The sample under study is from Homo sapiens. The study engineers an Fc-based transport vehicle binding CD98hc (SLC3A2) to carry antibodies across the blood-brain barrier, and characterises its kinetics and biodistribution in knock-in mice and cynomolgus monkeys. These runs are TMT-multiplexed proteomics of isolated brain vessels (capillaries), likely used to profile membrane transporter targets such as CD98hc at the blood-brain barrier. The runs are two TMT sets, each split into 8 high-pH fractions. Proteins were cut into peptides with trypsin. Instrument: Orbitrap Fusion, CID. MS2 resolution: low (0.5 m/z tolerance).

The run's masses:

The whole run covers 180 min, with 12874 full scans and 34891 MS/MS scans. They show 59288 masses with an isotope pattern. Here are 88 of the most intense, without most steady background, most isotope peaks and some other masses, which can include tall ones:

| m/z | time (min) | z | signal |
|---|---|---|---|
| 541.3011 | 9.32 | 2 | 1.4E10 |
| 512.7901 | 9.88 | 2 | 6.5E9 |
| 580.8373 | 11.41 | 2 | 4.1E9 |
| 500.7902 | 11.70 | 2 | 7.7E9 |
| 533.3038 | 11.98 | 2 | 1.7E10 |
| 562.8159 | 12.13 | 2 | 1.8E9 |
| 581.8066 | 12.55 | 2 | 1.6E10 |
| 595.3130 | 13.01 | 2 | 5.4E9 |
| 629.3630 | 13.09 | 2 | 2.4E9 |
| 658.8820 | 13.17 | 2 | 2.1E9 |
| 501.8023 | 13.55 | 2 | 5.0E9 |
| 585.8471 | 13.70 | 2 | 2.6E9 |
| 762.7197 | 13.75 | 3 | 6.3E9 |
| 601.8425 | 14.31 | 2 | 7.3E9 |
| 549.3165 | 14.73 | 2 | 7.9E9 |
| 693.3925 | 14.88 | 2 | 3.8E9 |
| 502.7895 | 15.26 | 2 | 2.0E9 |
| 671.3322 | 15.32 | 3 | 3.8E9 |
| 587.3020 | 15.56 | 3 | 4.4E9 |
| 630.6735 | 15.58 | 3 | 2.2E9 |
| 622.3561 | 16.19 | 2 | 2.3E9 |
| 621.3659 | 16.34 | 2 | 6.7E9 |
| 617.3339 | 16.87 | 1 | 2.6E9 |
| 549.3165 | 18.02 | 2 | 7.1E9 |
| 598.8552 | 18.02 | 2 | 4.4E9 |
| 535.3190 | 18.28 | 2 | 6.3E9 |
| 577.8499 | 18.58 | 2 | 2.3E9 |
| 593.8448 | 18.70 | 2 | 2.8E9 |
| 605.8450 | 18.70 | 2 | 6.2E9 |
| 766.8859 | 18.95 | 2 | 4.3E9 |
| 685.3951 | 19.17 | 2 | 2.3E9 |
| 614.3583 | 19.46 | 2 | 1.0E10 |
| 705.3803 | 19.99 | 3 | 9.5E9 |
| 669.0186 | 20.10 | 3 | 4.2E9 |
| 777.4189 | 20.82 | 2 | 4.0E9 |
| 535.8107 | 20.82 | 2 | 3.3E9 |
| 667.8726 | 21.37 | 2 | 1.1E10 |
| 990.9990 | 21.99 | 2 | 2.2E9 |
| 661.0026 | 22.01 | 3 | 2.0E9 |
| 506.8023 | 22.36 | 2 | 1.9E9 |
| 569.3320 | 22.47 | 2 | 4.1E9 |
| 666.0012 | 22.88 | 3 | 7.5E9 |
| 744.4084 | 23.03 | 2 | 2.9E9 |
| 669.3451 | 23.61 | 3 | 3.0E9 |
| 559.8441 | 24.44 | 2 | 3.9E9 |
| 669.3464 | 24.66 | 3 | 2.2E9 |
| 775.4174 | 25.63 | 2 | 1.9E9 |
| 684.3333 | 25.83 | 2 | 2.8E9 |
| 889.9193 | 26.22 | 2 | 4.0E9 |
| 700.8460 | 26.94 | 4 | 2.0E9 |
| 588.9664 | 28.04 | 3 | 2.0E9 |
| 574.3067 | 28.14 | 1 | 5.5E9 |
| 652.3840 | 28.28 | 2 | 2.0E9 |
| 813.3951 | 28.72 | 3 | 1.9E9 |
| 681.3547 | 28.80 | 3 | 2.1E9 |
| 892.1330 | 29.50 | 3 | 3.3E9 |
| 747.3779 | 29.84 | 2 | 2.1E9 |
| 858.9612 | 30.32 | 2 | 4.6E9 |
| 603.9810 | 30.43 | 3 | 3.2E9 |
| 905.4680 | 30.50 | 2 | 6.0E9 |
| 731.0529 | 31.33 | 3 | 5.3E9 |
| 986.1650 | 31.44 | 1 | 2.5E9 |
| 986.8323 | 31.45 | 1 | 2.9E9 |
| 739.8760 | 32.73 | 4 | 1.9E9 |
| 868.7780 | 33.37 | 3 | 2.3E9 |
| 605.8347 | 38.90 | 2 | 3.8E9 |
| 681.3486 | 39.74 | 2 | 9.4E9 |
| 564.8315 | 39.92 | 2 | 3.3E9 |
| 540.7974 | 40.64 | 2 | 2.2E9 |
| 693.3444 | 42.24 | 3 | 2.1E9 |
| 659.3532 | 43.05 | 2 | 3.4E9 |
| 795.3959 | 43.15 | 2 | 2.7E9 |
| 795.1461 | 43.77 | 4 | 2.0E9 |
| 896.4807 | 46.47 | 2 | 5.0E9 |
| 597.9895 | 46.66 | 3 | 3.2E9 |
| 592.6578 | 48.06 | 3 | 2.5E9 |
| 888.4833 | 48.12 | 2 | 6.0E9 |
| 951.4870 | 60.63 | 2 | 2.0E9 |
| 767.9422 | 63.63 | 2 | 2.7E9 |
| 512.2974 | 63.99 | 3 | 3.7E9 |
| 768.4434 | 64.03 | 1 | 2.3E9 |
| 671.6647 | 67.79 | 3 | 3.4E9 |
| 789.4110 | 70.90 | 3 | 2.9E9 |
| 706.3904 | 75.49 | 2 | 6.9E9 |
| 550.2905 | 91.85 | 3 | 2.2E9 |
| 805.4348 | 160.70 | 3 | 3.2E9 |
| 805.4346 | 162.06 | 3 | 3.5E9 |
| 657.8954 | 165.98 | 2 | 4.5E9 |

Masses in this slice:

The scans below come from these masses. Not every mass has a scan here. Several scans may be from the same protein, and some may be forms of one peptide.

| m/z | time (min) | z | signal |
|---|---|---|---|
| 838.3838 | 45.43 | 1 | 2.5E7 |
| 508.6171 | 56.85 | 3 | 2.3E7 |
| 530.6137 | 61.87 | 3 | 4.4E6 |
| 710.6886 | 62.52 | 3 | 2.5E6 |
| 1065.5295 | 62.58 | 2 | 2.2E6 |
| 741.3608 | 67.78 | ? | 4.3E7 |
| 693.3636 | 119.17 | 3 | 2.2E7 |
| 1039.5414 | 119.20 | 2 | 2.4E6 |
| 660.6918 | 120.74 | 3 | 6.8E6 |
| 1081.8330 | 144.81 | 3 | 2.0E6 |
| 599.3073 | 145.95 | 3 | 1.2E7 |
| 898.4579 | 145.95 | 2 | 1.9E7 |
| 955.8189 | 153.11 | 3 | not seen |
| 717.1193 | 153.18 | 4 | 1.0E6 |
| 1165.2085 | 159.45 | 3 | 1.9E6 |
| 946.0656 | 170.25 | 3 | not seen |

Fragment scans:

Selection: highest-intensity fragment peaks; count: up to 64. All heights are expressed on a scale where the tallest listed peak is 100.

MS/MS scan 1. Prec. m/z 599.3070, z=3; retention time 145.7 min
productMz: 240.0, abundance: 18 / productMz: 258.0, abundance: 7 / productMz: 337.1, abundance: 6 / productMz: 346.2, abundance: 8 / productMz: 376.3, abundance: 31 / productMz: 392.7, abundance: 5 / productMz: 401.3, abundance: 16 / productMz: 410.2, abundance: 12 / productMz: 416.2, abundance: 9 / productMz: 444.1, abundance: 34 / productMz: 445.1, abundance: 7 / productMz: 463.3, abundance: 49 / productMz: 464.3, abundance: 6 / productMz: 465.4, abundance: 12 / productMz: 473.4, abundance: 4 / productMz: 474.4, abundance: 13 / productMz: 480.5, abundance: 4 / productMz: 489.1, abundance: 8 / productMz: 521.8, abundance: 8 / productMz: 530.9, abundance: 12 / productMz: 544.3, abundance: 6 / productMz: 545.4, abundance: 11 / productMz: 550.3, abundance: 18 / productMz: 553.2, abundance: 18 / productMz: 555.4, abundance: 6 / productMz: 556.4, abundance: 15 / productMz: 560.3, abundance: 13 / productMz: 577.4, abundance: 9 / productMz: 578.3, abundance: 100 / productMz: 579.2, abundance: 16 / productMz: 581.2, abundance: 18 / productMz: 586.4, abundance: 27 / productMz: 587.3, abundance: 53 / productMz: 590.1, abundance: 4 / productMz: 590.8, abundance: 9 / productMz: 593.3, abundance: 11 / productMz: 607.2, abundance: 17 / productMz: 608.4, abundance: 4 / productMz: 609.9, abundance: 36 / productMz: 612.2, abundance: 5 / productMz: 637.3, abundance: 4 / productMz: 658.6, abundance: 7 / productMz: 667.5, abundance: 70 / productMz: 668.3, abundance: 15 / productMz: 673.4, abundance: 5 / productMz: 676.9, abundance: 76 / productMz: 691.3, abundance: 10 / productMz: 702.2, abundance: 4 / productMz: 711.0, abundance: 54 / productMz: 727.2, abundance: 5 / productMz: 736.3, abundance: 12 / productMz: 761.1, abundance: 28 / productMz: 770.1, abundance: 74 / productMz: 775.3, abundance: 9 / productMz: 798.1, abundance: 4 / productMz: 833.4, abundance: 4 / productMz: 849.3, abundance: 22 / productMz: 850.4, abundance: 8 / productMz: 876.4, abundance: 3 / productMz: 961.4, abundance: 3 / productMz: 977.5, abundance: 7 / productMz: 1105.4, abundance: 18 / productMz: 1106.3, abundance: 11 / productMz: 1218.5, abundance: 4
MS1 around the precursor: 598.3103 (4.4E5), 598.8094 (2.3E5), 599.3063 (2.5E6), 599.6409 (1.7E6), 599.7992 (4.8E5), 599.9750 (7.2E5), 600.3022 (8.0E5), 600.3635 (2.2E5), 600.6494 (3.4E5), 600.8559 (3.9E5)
Match: (ac)-SQWYELQQLDSK(tmt) (very strong, 99%)
Protein: Signal transducer and activator of transcription 1-alpha/beta (STAT1, P42224)
Labelled peaks:
578.3,y3
676.9,y9^2+
770.1,y10^2+
667.5,b10^2+
711.0,b11^2+
463.3,y2
609.9,b9^2+
444.1,b3
376.3,y1
586.4,y8-18^2+
849.3,b6
240.0,b2-18
1105.4,b8
553.2,b8^2+
607.2,b4
579.2,y3 isotope
474.4,y6^2+
560.3,y3-18
465.4,y6-18^2+
736.3,b5
530.9,y7^2+
410.2,y5^2+
1106.3,b8 isotope
593.3,precursor-18^3+
691.3,y4
416.2,a3 or b6-18^2+
850.4,b6 isotope
346.2,y4^2+
521.8,y7-18^2+
489.1,b7^2+
258.0,b2
445.1,b3 isotope
977.5,b7
464.3,y2 isotope
544.3,b8-18^2+
673.4,y4-18
590.1,b4-17
1218.5,b9

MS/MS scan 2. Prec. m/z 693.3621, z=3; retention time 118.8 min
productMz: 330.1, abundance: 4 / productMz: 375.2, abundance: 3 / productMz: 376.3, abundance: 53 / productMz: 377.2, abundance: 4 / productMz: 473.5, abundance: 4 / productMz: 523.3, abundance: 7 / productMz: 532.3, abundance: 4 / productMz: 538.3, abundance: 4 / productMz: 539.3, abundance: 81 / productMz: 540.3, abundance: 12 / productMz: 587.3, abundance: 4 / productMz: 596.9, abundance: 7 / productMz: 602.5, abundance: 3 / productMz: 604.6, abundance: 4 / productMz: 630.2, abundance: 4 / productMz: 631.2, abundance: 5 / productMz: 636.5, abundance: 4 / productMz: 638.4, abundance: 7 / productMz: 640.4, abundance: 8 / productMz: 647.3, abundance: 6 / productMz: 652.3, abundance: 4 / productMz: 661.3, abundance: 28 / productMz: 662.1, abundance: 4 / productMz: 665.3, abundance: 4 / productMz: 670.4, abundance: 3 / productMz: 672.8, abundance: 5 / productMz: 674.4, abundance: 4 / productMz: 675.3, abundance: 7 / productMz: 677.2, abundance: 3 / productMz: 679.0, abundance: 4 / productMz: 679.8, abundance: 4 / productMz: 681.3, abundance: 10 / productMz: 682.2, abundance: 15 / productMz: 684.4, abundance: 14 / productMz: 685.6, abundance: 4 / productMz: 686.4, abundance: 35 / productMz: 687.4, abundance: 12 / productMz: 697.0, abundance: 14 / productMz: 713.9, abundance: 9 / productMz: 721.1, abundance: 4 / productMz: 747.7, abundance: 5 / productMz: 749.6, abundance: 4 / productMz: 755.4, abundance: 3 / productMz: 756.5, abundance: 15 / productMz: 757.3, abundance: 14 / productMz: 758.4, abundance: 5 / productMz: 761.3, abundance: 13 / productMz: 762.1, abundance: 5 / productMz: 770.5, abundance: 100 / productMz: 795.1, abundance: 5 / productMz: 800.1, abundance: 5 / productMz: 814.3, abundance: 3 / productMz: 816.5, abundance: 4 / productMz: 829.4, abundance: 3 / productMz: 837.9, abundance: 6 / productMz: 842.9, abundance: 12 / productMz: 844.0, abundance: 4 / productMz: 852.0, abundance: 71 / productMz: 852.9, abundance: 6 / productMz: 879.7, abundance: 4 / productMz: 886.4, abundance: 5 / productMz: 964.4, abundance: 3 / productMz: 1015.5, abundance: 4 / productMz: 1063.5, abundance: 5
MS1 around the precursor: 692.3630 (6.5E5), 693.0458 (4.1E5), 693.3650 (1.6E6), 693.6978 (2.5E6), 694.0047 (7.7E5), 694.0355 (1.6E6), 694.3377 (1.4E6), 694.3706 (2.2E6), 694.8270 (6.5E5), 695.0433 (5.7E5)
Match: NHGVVALGDTVEEAFYK(tmt) (very strong, 99%)
Protein: Beta-adducin (ADD2, P35612)
Labelled peaks:
770.5,b15^2+
539.3,y2
852.0,b16^2+
376.3,y1
686.4,y3
661.3,b13^2+
697.0,b14^2+
761.3,b15-18^2+
687.4,y3 isotope
842.9,b16-18^2+
540.3,y2 isotope
596.9,b12^2+
886.4,y5
1063.5,b11
532.3,b11^2+
377.2,y1 isotope
1015.5,y6
674.4,b7-17
964.4,b10

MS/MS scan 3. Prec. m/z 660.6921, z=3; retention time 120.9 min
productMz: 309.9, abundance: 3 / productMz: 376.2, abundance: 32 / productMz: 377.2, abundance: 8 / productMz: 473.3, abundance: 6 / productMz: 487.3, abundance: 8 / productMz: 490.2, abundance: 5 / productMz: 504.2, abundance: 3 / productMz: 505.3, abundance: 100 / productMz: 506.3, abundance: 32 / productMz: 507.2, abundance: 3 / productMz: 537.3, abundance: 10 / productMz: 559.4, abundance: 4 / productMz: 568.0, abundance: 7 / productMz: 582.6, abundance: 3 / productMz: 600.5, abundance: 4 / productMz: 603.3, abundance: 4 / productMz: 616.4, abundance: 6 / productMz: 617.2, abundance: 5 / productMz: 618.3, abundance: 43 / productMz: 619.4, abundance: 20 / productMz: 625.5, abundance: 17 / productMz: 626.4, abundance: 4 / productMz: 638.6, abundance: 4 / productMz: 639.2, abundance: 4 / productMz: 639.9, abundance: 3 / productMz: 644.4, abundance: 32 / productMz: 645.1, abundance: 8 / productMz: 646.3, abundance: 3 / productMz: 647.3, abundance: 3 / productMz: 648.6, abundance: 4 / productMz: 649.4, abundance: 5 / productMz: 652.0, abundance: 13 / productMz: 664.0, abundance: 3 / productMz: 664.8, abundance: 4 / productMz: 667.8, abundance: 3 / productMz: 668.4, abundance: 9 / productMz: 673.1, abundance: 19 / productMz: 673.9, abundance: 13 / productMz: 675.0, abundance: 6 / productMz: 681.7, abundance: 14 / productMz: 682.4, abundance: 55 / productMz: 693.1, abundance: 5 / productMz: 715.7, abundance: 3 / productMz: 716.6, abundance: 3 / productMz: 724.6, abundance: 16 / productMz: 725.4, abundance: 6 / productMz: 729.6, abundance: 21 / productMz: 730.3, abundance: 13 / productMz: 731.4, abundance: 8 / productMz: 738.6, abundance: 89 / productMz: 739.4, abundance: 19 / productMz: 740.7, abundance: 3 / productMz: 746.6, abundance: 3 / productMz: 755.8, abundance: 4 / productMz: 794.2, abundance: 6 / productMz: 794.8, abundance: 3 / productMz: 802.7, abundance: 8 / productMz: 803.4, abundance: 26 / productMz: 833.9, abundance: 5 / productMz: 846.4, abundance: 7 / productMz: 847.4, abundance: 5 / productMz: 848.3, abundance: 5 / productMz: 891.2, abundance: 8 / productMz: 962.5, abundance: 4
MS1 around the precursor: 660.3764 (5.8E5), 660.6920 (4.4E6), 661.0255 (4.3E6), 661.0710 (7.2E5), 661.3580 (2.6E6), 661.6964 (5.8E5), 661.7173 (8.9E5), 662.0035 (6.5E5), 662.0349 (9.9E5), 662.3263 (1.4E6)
Match: AQDGSHPLSLQDLIEK(tmt) (very strong, 99%)
Protein: Protein transport protein Sec31A (SEC31A, O94979)
Labelled peaks:
505.3,y2
738.6,b14^2+
618.3,y3
506.3,y2 isotope
376.2,y1
644.4,y9^2+
729.6,b14-18^2+
619.4,y3 isotope
673.1,b13-18^2+
625.5,b12^2+
681.7,b13^2+
537.3,y12^3+
377.2,y1 isotope
846.4,y5

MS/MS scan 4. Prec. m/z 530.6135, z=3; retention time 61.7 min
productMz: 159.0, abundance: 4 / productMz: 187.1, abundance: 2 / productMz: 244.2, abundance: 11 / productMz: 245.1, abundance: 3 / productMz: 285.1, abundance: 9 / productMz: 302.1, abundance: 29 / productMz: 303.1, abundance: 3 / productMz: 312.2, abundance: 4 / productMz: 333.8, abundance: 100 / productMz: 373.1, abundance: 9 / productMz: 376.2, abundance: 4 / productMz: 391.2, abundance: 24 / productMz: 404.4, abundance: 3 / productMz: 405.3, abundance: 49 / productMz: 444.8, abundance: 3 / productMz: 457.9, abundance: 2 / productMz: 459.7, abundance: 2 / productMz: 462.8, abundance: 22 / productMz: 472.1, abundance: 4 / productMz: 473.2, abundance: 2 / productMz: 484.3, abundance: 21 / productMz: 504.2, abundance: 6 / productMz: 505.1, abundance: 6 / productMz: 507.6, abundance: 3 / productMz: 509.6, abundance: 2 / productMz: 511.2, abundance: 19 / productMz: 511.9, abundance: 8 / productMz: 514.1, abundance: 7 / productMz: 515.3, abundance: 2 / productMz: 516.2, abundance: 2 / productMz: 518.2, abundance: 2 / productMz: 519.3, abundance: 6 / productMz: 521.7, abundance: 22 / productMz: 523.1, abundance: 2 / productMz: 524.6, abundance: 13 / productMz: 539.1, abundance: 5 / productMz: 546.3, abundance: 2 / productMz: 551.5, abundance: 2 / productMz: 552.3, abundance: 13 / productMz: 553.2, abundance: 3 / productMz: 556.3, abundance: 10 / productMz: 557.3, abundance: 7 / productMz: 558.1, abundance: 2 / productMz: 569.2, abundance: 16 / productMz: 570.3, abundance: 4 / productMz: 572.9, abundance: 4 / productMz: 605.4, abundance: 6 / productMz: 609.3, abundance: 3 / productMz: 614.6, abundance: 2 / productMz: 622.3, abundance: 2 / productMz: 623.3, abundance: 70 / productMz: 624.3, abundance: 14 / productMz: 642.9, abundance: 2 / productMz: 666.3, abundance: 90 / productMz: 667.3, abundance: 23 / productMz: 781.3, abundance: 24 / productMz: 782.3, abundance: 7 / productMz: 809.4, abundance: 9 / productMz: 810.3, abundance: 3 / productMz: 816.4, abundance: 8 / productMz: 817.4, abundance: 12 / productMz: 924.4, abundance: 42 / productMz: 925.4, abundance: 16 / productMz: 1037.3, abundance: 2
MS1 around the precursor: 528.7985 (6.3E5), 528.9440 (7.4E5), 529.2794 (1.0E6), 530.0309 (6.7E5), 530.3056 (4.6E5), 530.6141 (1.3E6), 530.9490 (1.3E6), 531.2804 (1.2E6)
Match: (tmt)-GPPAAWDPPPAER (very strong, 99%)
Protein: Ras-interacting protein 1 (RASIP1, Q5U651)
Labelled peaks:
333.8,y6^2+
666.3,y6
623.3,b5
405.3,b6^2+
924.4,b7
391.2,y7^2+
781.3,y7
667.3,y6 isotope
462.8,b7^2+
484.3,y8^2+
925.4,b7 isotope
569.2,y5
624.3,b5 isotope
524.6,precursor-18^3+
552.3,b4
285.1,y5^2+
809.4,b6
782.3,y7 isotope
159.0,imm(W)
472.1,y4
570.3,y5 isotope
810.3,b6 isotope
553.2,b4 isotope

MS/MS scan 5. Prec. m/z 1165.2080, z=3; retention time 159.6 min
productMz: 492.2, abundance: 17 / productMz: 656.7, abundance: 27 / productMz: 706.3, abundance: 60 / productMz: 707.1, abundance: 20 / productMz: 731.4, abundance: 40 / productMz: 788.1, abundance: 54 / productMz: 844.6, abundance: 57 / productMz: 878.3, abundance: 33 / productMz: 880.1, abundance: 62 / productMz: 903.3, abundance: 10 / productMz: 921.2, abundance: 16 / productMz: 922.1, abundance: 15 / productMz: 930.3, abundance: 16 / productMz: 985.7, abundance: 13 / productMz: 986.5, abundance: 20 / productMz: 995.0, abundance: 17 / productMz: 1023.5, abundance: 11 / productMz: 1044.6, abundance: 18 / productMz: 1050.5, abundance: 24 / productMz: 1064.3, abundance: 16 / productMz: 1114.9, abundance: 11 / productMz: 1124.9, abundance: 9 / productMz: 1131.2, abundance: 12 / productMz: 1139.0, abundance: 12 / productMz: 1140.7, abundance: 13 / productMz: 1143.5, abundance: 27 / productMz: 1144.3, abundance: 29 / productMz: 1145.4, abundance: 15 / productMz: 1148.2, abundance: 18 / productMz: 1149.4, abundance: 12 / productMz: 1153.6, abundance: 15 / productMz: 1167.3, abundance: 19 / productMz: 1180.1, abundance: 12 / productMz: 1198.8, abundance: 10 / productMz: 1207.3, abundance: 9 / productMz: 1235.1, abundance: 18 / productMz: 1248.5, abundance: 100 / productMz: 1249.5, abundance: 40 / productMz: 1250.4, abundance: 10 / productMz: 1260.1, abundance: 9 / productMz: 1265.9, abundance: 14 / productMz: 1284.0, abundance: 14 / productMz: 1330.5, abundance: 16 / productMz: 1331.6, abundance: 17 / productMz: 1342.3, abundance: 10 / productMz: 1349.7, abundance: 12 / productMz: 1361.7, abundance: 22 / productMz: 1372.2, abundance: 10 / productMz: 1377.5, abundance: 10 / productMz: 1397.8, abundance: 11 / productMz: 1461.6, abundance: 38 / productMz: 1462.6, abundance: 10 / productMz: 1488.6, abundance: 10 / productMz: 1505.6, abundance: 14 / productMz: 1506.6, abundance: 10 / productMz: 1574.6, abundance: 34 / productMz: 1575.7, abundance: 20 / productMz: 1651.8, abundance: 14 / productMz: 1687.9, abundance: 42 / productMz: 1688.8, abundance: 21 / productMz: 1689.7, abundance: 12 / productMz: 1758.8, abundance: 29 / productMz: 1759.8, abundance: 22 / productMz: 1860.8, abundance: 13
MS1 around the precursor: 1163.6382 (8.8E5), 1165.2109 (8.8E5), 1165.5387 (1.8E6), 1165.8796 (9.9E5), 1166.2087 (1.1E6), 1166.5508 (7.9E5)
Match: (tmt)-VYPGEQYTYMLLATEEQSPGEGDGNC(cam)VTR (strong, 90%)
Protein: Ceruloplasmin (CP, P00450)
Labelled peaks:
1248.5,y12
880.1,b13^2+
706.3,y6
844.6,b12^2+
788.1,b11^2+
1687.9,b12
1249.5,y12 isotope
731.4,b10^2+
1461.6,b10
1574.6,b11
878.3,y8
1758.8,b13
1143.5,y11-18
1050.5,b16-18^2+
1759.8,b13 isotope
1688.8,b12 isotope
707.1,y6 isotope
1575.7,b11 isotope
1167.3,b18^2+
1235.1,b20-18^2+
492.2,b2
995.0,b15^2+
1331.6,b9 isotope
1330.5,b9
1064.3,y10
1505.6,y14
1149.4,b8-18
1488.6,y14-17
1462.6,b10 isotope
903.3,b6
1506.6,y14 isotope

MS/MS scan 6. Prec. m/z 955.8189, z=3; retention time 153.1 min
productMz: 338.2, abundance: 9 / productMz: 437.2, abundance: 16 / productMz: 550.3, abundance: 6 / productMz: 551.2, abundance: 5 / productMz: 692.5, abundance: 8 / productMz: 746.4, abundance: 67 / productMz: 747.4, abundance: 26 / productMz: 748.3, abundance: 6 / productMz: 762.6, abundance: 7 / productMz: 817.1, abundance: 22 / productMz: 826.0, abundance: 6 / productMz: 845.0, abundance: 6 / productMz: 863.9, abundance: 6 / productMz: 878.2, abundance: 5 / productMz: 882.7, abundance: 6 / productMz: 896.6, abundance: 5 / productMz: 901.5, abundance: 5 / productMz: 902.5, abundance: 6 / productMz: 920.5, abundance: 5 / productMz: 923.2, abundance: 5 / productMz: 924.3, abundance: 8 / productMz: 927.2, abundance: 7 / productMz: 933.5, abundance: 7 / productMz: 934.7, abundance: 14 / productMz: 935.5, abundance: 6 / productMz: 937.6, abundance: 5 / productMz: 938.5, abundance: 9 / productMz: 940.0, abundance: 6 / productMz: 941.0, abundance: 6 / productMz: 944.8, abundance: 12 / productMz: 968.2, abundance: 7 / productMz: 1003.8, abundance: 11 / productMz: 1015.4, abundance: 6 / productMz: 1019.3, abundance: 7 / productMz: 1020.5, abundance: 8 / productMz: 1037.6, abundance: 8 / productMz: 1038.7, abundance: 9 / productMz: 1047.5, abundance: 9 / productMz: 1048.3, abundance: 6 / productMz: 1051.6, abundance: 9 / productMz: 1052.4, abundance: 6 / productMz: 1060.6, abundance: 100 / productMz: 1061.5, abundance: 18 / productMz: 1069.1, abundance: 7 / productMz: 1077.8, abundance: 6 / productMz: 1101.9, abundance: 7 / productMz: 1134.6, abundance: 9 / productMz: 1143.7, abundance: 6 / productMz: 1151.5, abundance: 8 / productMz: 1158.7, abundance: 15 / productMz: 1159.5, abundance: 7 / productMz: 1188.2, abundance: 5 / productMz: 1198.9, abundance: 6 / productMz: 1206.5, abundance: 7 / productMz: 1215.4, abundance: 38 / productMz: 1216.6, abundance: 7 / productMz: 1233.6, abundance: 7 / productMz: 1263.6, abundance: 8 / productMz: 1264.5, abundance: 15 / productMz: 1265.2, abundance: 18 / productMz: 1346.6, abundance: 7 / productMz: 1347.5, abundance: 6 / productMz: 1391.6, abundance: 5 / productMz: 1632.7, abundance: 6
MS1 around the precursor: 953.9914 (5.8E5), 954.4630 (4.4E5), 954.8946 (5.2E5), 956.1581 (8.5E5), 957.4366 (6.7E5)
Match: (tmt)-AAASMGDTLSEQQLGDSDIPVIVYR (very strong, 99%)
Protein: Arf-GAP with Rho-GAP domain, ANK repeat and PH domain-containing protein 1 (ARAP1, Q96P48)
Labelled peaks:
1060.6,b19^2+
746.4,y6
1215.4,b22^2+
747.4,y6 isotope
817.1,b14^2+
437.2,y3
1158.7,b21^2+
1264.5,b23^2+
1003.8,b18^2+
338.2,y2
1047.5,b9
1134.6,b10
1051.6,b19-18^2+
1263.6,b11
1233.6,y11
1048.3,b9 isotope
550.3,y4
1632.7,b14
1391.6,b12
937.6,b17-18^2+

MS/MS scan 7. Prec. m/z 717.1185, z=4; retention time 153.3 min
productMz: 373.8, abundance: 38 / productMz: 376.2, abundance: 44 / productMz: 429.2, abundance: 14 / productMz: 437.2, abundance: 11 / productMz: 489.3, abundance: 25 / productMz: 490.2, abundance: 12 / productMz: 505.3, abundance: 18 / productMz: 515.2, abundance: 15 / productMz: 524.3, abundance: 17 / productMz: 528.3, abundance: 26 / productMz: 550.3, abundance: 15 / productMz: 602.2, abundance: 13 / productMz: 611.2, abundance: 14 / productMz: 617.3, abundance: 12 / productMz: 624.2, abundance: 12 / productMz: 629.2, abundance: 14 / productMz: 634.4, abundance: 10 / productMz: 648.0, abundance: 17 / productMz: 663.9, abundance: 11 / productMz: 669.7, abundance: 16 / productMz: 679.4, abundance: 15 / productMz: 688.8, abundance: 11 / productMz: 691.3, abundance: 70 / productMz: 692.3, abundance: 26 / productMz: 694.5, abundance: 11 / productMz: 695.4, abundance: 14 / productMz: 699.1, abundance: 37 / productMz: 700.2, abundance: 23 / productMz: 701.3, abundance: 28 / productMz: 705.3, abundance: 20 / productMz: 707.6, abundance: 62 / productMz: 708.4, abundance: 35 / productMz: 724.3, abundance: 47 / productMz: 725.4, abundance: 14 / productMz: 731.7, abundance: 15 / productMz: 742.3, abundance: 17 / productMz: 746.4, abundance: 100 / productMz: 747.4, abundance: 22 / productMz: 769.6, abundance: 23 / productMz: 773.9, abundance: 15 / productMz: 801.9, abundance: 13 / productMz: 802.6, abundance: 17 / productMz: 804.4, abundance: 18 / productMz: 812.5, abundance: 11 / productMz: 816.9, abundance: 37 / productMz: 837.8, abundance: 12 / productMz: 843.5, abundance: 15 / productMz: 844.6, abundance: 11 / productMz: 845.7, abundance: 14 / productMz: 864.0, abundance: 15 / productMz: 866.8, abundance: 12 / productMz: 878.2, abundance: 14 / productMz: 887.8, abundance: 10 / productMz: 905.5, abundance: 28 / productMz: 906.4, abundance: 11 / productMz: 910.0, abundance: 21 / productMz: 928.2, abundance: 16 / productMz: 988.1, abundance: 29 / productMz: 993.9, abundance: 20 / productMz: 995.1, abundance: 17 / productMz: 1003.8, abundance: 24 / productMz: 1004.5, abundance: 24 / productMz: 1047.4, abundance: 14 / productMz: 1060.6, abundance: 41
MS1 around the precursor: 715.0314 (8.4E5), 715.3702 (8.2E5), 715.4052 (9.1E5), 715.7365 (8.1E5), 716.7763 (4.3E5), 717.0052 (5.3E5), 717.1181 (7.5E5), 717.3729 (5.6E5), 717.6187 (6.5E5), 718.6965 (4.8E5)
Same neutral mass as scan 6, in a different charge state and at about the same time. Shared peaks include that scan's b9, b14^2+, b19^2+, y3, y4 and y6.
Match: (tmt)-AAASMGDTLSEQQLGDSDIPVIVYR (strong, 90%)
Protein: Arf-GAP with Rho-GAP domain, ANK repeat and PH domain-containing protein 1 (ARAP1, Q96P48)
Labelled peaks:
746.4,y6
1060.6,b19^2+
373.8,y6^2+
816.9,b14^2+
747.4,y6 isotope
910.0,y16^2+
550.3,y4
1047.4,b9
845.7,b15^2+
801.9,y14^2+
866.8,y15^2+
437.2,y3

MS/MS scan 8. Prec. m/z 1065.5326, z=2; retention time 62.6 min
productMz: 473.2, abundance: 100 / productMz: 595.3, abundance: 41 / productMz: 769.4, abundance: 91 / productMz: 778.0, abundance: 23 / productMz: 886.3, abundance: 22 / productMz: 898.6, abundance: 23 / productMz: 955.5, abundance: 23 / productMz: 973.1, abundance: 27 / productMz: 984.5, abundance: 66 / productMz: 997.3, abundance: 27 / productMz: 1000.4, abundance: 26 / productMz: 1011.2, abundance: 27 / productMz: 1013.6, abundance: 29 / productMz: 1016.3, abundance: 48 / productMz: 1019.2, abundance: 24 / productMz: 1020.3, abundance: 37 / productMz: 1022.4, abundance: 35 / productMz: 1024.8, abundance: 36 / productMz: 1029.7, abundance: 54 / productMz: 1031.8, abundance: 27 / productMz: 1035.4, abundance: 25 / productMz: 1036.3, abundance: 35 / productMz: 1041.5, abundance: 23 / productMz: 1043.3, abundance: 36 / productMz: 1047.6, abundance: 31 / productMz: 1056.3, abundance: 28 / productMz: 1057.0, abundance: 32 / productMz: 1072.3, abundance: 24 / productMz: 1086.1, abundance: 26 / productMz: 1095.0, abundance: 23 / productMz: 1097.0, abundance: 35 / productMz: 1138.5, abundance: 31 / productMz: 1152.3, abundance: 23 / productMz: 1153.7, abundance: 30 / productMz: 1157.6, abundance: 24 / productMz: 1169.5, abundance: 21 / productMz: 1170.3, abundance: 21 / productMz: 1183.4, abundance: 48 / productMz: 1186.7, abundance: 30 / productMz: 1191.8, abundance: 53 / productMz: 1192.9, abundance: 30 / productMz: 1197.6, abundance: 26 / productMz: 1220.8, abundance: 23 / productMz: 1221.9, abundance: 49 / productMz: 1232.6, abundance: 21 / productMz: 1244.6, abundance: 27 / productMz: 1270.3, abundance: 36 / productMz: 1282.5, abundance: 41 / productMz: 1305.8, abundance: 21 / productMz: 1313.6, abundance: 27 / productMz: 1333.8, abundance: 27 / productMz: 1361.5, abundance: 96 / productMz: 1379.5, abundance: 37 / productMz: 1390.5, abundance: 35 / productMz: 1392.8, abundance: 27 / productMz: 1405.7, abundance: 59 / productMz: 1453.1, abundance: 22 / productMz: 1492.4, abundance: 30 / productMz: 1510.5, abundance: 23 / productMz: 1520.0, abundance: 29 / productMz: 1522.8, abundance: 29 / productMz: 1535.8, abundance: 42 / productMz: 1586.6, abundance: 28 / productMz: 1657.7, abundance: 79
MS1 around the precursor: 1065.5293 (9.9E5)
Match: (tmt)-SYDYQSVC(cam)EPGAAPK(tmt) (very strong, 99%)
Protein: Voltage-dependent calcium channel subunit alpha-2/delta-1 (CACNA2D1, P54289)
Labelled peaks:
473.2,y2
1361.5,b9
769.4,y6
1657.7,b13
1535.8,y12
595.3,b3
1586.6,b12
1244.6,y10
1157.6,y9
1072.3,b7
898.6,y7 or y14-18^2+
1041.5,y8-17
955.5,b6-18
886.3,b5
1232.6,b8

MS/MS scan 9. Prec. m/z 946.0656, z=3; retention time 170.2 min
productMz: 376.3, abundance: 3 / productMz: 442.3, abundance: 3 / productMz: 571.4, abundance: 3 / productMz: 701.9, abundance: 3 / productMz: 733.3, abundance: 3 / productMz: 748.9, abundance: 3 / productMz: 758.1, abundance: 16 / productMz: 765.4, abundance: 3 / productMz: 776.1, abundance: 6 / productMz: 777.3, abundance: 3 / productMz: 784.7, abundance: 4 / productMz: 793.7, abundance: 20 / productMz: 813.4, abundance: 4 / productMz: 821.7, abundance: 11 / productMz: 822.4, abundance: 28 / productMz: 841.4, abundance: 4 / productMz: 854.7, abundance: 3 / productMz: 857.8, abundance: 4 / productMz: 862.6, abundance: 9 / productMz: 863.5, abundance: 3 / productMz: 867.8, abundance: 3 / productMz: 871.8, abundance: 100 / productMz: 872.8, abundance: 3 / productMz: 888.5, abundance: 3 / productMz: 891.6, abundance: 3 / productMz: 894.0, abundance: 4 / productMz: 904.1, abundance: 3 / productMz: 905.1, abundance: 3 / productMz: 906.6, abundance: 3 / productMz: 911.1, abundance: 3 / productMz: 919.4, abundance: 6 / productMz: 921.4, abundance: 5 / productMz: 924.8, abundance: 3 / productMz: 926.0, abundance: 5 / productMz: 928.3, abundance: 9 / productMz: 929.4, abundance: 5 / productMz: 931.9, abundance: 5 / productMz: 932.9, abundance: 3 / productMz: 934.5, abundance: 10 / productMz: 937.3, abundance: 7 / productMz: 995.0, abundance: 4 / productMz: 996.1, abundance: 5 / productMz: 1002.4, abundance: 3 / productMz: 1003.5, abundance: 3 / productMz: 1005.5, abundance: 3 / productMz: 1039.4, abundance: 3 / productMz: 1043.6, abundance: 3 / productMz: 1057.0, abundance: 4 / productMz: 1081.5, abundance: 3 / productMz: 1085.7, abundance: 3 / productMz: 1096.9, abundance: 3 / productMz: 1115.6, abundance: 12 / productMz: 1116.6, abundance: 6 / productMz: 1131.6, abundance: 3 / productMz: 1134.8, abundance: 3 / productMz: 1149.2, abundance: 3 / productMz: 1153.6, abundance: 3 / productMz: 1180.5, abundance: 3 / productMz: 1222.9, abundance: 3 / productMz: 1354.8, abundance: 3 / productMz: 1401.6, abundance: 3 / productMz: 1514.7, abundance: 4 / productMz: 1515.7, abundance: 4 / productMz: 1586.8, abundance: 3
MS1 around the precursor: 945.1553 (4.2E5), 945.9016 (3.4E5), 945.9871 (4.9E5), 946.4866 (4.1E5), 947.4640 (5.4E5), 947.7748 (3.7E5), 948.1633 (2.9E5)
Match: unknown

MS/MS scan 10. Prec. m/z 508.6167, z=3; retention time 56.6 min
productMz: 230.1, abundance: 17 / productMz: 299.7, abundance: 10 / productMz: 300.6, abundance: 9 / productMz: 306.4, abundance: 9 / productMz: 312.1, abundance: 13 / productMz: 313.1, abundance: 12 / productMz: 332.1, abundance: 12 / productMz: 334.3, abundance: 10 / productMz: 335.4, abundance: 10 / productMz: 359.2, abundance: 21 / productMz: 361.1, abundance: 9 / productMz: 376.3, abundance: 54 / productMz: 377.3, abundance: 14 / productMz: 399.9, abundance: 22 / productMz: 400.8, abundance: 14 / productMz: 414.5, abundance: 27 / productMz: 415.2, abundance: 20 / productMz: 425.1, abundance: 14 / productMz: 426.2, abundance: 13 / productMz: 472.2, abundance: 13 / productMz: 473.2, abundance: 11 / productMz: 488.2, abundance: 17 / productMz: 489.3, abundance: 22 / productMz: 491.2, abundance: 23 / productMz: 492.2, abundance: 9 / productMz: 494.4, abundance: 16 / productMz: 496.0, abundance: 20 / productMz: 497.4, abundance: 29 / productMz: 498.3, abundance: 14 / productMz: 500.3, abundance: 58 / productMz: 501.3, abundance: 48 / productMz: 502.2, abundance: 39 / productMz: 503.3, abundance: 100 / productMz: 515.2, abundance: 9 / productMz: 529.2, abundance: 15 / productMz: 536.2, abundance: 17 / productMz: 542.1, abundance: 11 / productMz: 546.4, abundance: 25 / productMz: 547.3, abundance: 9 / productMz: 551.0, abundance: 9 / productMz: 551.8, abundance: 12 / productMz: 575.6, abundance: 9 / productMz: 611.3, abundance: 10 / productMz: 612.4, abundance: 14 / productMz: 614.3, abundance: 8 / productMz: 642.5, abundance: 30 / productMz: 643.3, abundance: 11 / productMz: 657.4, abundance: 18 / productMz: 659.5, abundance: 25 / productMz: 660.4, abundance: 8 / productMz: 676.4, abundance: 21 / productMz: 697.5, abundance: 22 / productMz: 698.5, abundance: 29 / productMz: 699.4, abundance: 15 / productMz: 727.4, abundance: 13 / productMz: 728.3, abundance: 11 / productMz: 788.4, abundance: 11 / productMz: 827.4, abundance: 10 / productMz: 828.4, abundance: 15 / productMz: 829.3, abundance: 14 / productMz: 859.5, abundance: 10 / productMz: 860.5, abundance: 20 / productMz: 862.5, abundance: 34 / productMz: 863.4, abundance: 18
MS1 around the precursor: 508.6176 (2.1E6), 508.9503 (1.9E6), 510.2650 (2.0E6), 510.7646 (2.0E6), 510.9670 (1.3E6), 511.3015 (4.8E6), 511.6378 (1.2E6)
Match: (tmt)-LTGPVTDDALHR (strong, 95%)
Protein: Ras-interacting protein 1 (RASIP1, Q5U651)
Labelled peaks:
414.5,y7^2+
399.9,b6^2+
697.5,b5
425.1,y3
312.1,y2
827.4,y7
611.3,y5

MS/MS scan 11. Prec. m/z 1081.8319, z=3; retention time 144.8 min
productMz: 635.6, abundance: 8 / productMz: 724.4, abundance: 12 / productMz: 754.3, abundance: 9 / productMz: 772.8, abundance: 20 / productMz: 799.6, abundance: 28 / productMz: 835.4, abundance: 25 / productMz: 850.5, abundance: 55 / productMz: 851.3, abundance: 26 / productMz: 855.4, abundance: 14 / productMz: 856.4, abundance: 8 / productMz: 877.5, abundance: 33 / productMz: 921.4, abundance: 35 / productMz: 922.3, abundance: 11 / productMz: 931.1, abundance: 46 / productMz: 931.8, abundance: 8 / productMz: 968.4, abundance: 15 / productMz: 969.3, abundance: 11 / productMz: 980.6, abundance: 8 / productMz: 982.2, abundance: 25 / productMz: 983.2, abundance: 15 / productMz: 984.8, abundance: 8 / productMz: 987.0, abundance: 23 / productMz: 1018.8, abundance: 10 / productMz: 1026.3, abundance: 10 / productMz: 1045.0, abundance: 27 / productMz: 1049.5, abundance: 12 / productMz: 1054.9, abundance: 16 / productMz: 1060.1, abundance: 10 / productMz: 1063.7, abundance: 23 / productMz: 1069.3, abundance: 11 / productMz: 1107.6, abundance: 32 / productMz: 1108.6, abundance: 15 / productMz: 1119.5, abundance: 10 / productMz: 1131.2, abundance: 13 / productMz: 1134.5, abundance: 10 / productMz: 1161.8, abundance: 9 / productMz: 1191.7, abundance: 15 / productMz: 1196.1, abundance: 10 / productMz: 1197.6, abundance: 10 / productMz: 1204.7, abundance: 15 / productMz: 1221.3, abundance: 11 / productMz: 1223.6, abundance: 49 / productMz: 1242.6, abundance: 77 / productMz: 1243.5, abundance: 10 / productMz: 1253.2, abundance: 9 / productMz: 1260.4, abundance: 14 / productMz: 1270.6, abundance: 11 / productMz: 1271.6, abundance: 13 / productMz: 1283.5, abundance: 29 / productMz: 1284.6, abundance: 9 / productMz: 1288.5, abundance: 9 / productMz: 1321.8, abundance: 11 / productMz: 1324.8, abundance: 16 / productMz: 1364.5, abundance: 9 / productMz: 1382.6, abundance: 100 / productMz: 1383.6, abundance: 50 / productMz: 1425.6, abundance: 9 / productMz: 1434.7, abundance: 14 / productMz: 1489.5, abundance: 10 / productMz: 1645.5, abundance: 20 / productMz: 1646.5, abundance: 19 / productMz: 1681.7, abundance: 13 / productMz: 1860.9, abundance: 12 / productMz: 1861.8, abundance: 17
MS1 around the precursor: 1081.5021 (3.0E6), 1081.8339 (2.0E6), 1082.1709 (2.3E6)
Match: (tmt)-SYEDMIGEEVPSDQYYWAPLAQHER via the M+1 peak (weak, 45%) / (tmt)-SYEDMIGEEVPSDQ(deam)YYWAPLAQHER (very weak, 15%) / (tmt)-SYEDMIGEEVPSDQYYWAPLAQ(deam)HER (very weak, 10%)
Protein: Catenin delta-1 (CTNND1, O60716), if the peptide is right
Labelled peaks, taking the likeliest candidate:
1382.6,b10
850.5,y7
1383.6,b10 isotope
931.1,y15^2+
921.4,y8
1107.6,y9
1283.5,b9
1045.0,y17^2+
851.3,y7 isotope
987.0,b15^2+
1108.6,y9 isotope
968.4,b6
855.4,b5
1260.4,y21^2+
1681.7,b13
724.4,b4
1860.9,y15
969.3,b6 isotope
922.3,y8 isotope
1270.6,y10
1364.5,b10-18
1284.6,b9 isotope
1161.8,b17^2+
856.4,b5 isotope
980.6,y16^2+

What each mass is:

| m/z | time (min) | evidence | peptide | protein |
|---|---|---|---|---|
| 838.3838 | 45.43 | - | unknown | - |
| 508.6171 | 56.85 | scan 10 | (tmt)-LTGPVTDDALHR | RASIP1 |
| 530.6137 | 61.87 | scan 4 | (tmt)-GPPAAWDPPPAER | RASIP1 |
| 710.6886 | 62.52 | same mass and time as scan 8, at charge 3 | (tmt)-SYDYQSVC(cam)EPGAAPK(tmt) | CACNA2D1 |
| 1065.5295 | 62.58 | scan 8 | (tmt)-SYDYQSVC(cam)EPGAAPK(tmt) | CACNA2D1 |
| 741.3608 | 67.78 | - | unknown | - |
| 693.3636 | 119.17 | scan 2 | NHGVVALGDTVEEAFYK(tmt) | ADD2 |
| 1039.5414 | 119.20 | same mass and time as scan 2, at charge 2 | NHGVVALGDTVEEAFYK(tmt) | ADD2 |
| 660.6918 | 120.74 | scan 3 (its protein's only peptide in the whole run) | AQDGSHPLSLQDLIEK(tmt) | SEC31A (rests on one peptide) |
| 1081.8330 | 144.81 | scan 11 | (tmt)-SYEDMIGEEVPSDQYYWAPLAQHER via the M+1 peak (only a guess) | CTNND1, if the peptide is right |
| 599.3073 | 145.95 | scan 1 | (ac)-SQWYELQQLDSK(tmt) | STAT1 |
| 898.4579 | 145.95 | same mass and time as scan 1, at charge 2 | (ac)-SQWYELQQLDSK(tmt) | STAT1 |
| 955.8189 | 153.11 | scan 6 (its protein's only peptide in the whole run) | (tmt)-AAASMGDTLSEQQLGDSDIPVIVYR | ARAP1 (rests on one peptide) |
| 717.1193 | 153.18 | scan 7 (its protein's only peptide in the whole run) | (tmt)-AAASMGDTLSEQQLGDSDIPVIVYR | ARAP1 (rests on one peptide) |
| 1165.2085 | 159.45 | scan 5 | (tmt)-VYPGEQYTYMLLATEEQSPGEGDGNC(cam)VTR | CP |
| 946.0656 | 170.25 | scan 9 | unknown | - |

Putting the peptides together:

- Scans 4 and 10: 2 peptides of Ras-interacting protein 1 (RASIP1, Q5U651). These scans cover residues 880-892 and 921-932 of its 963 residues.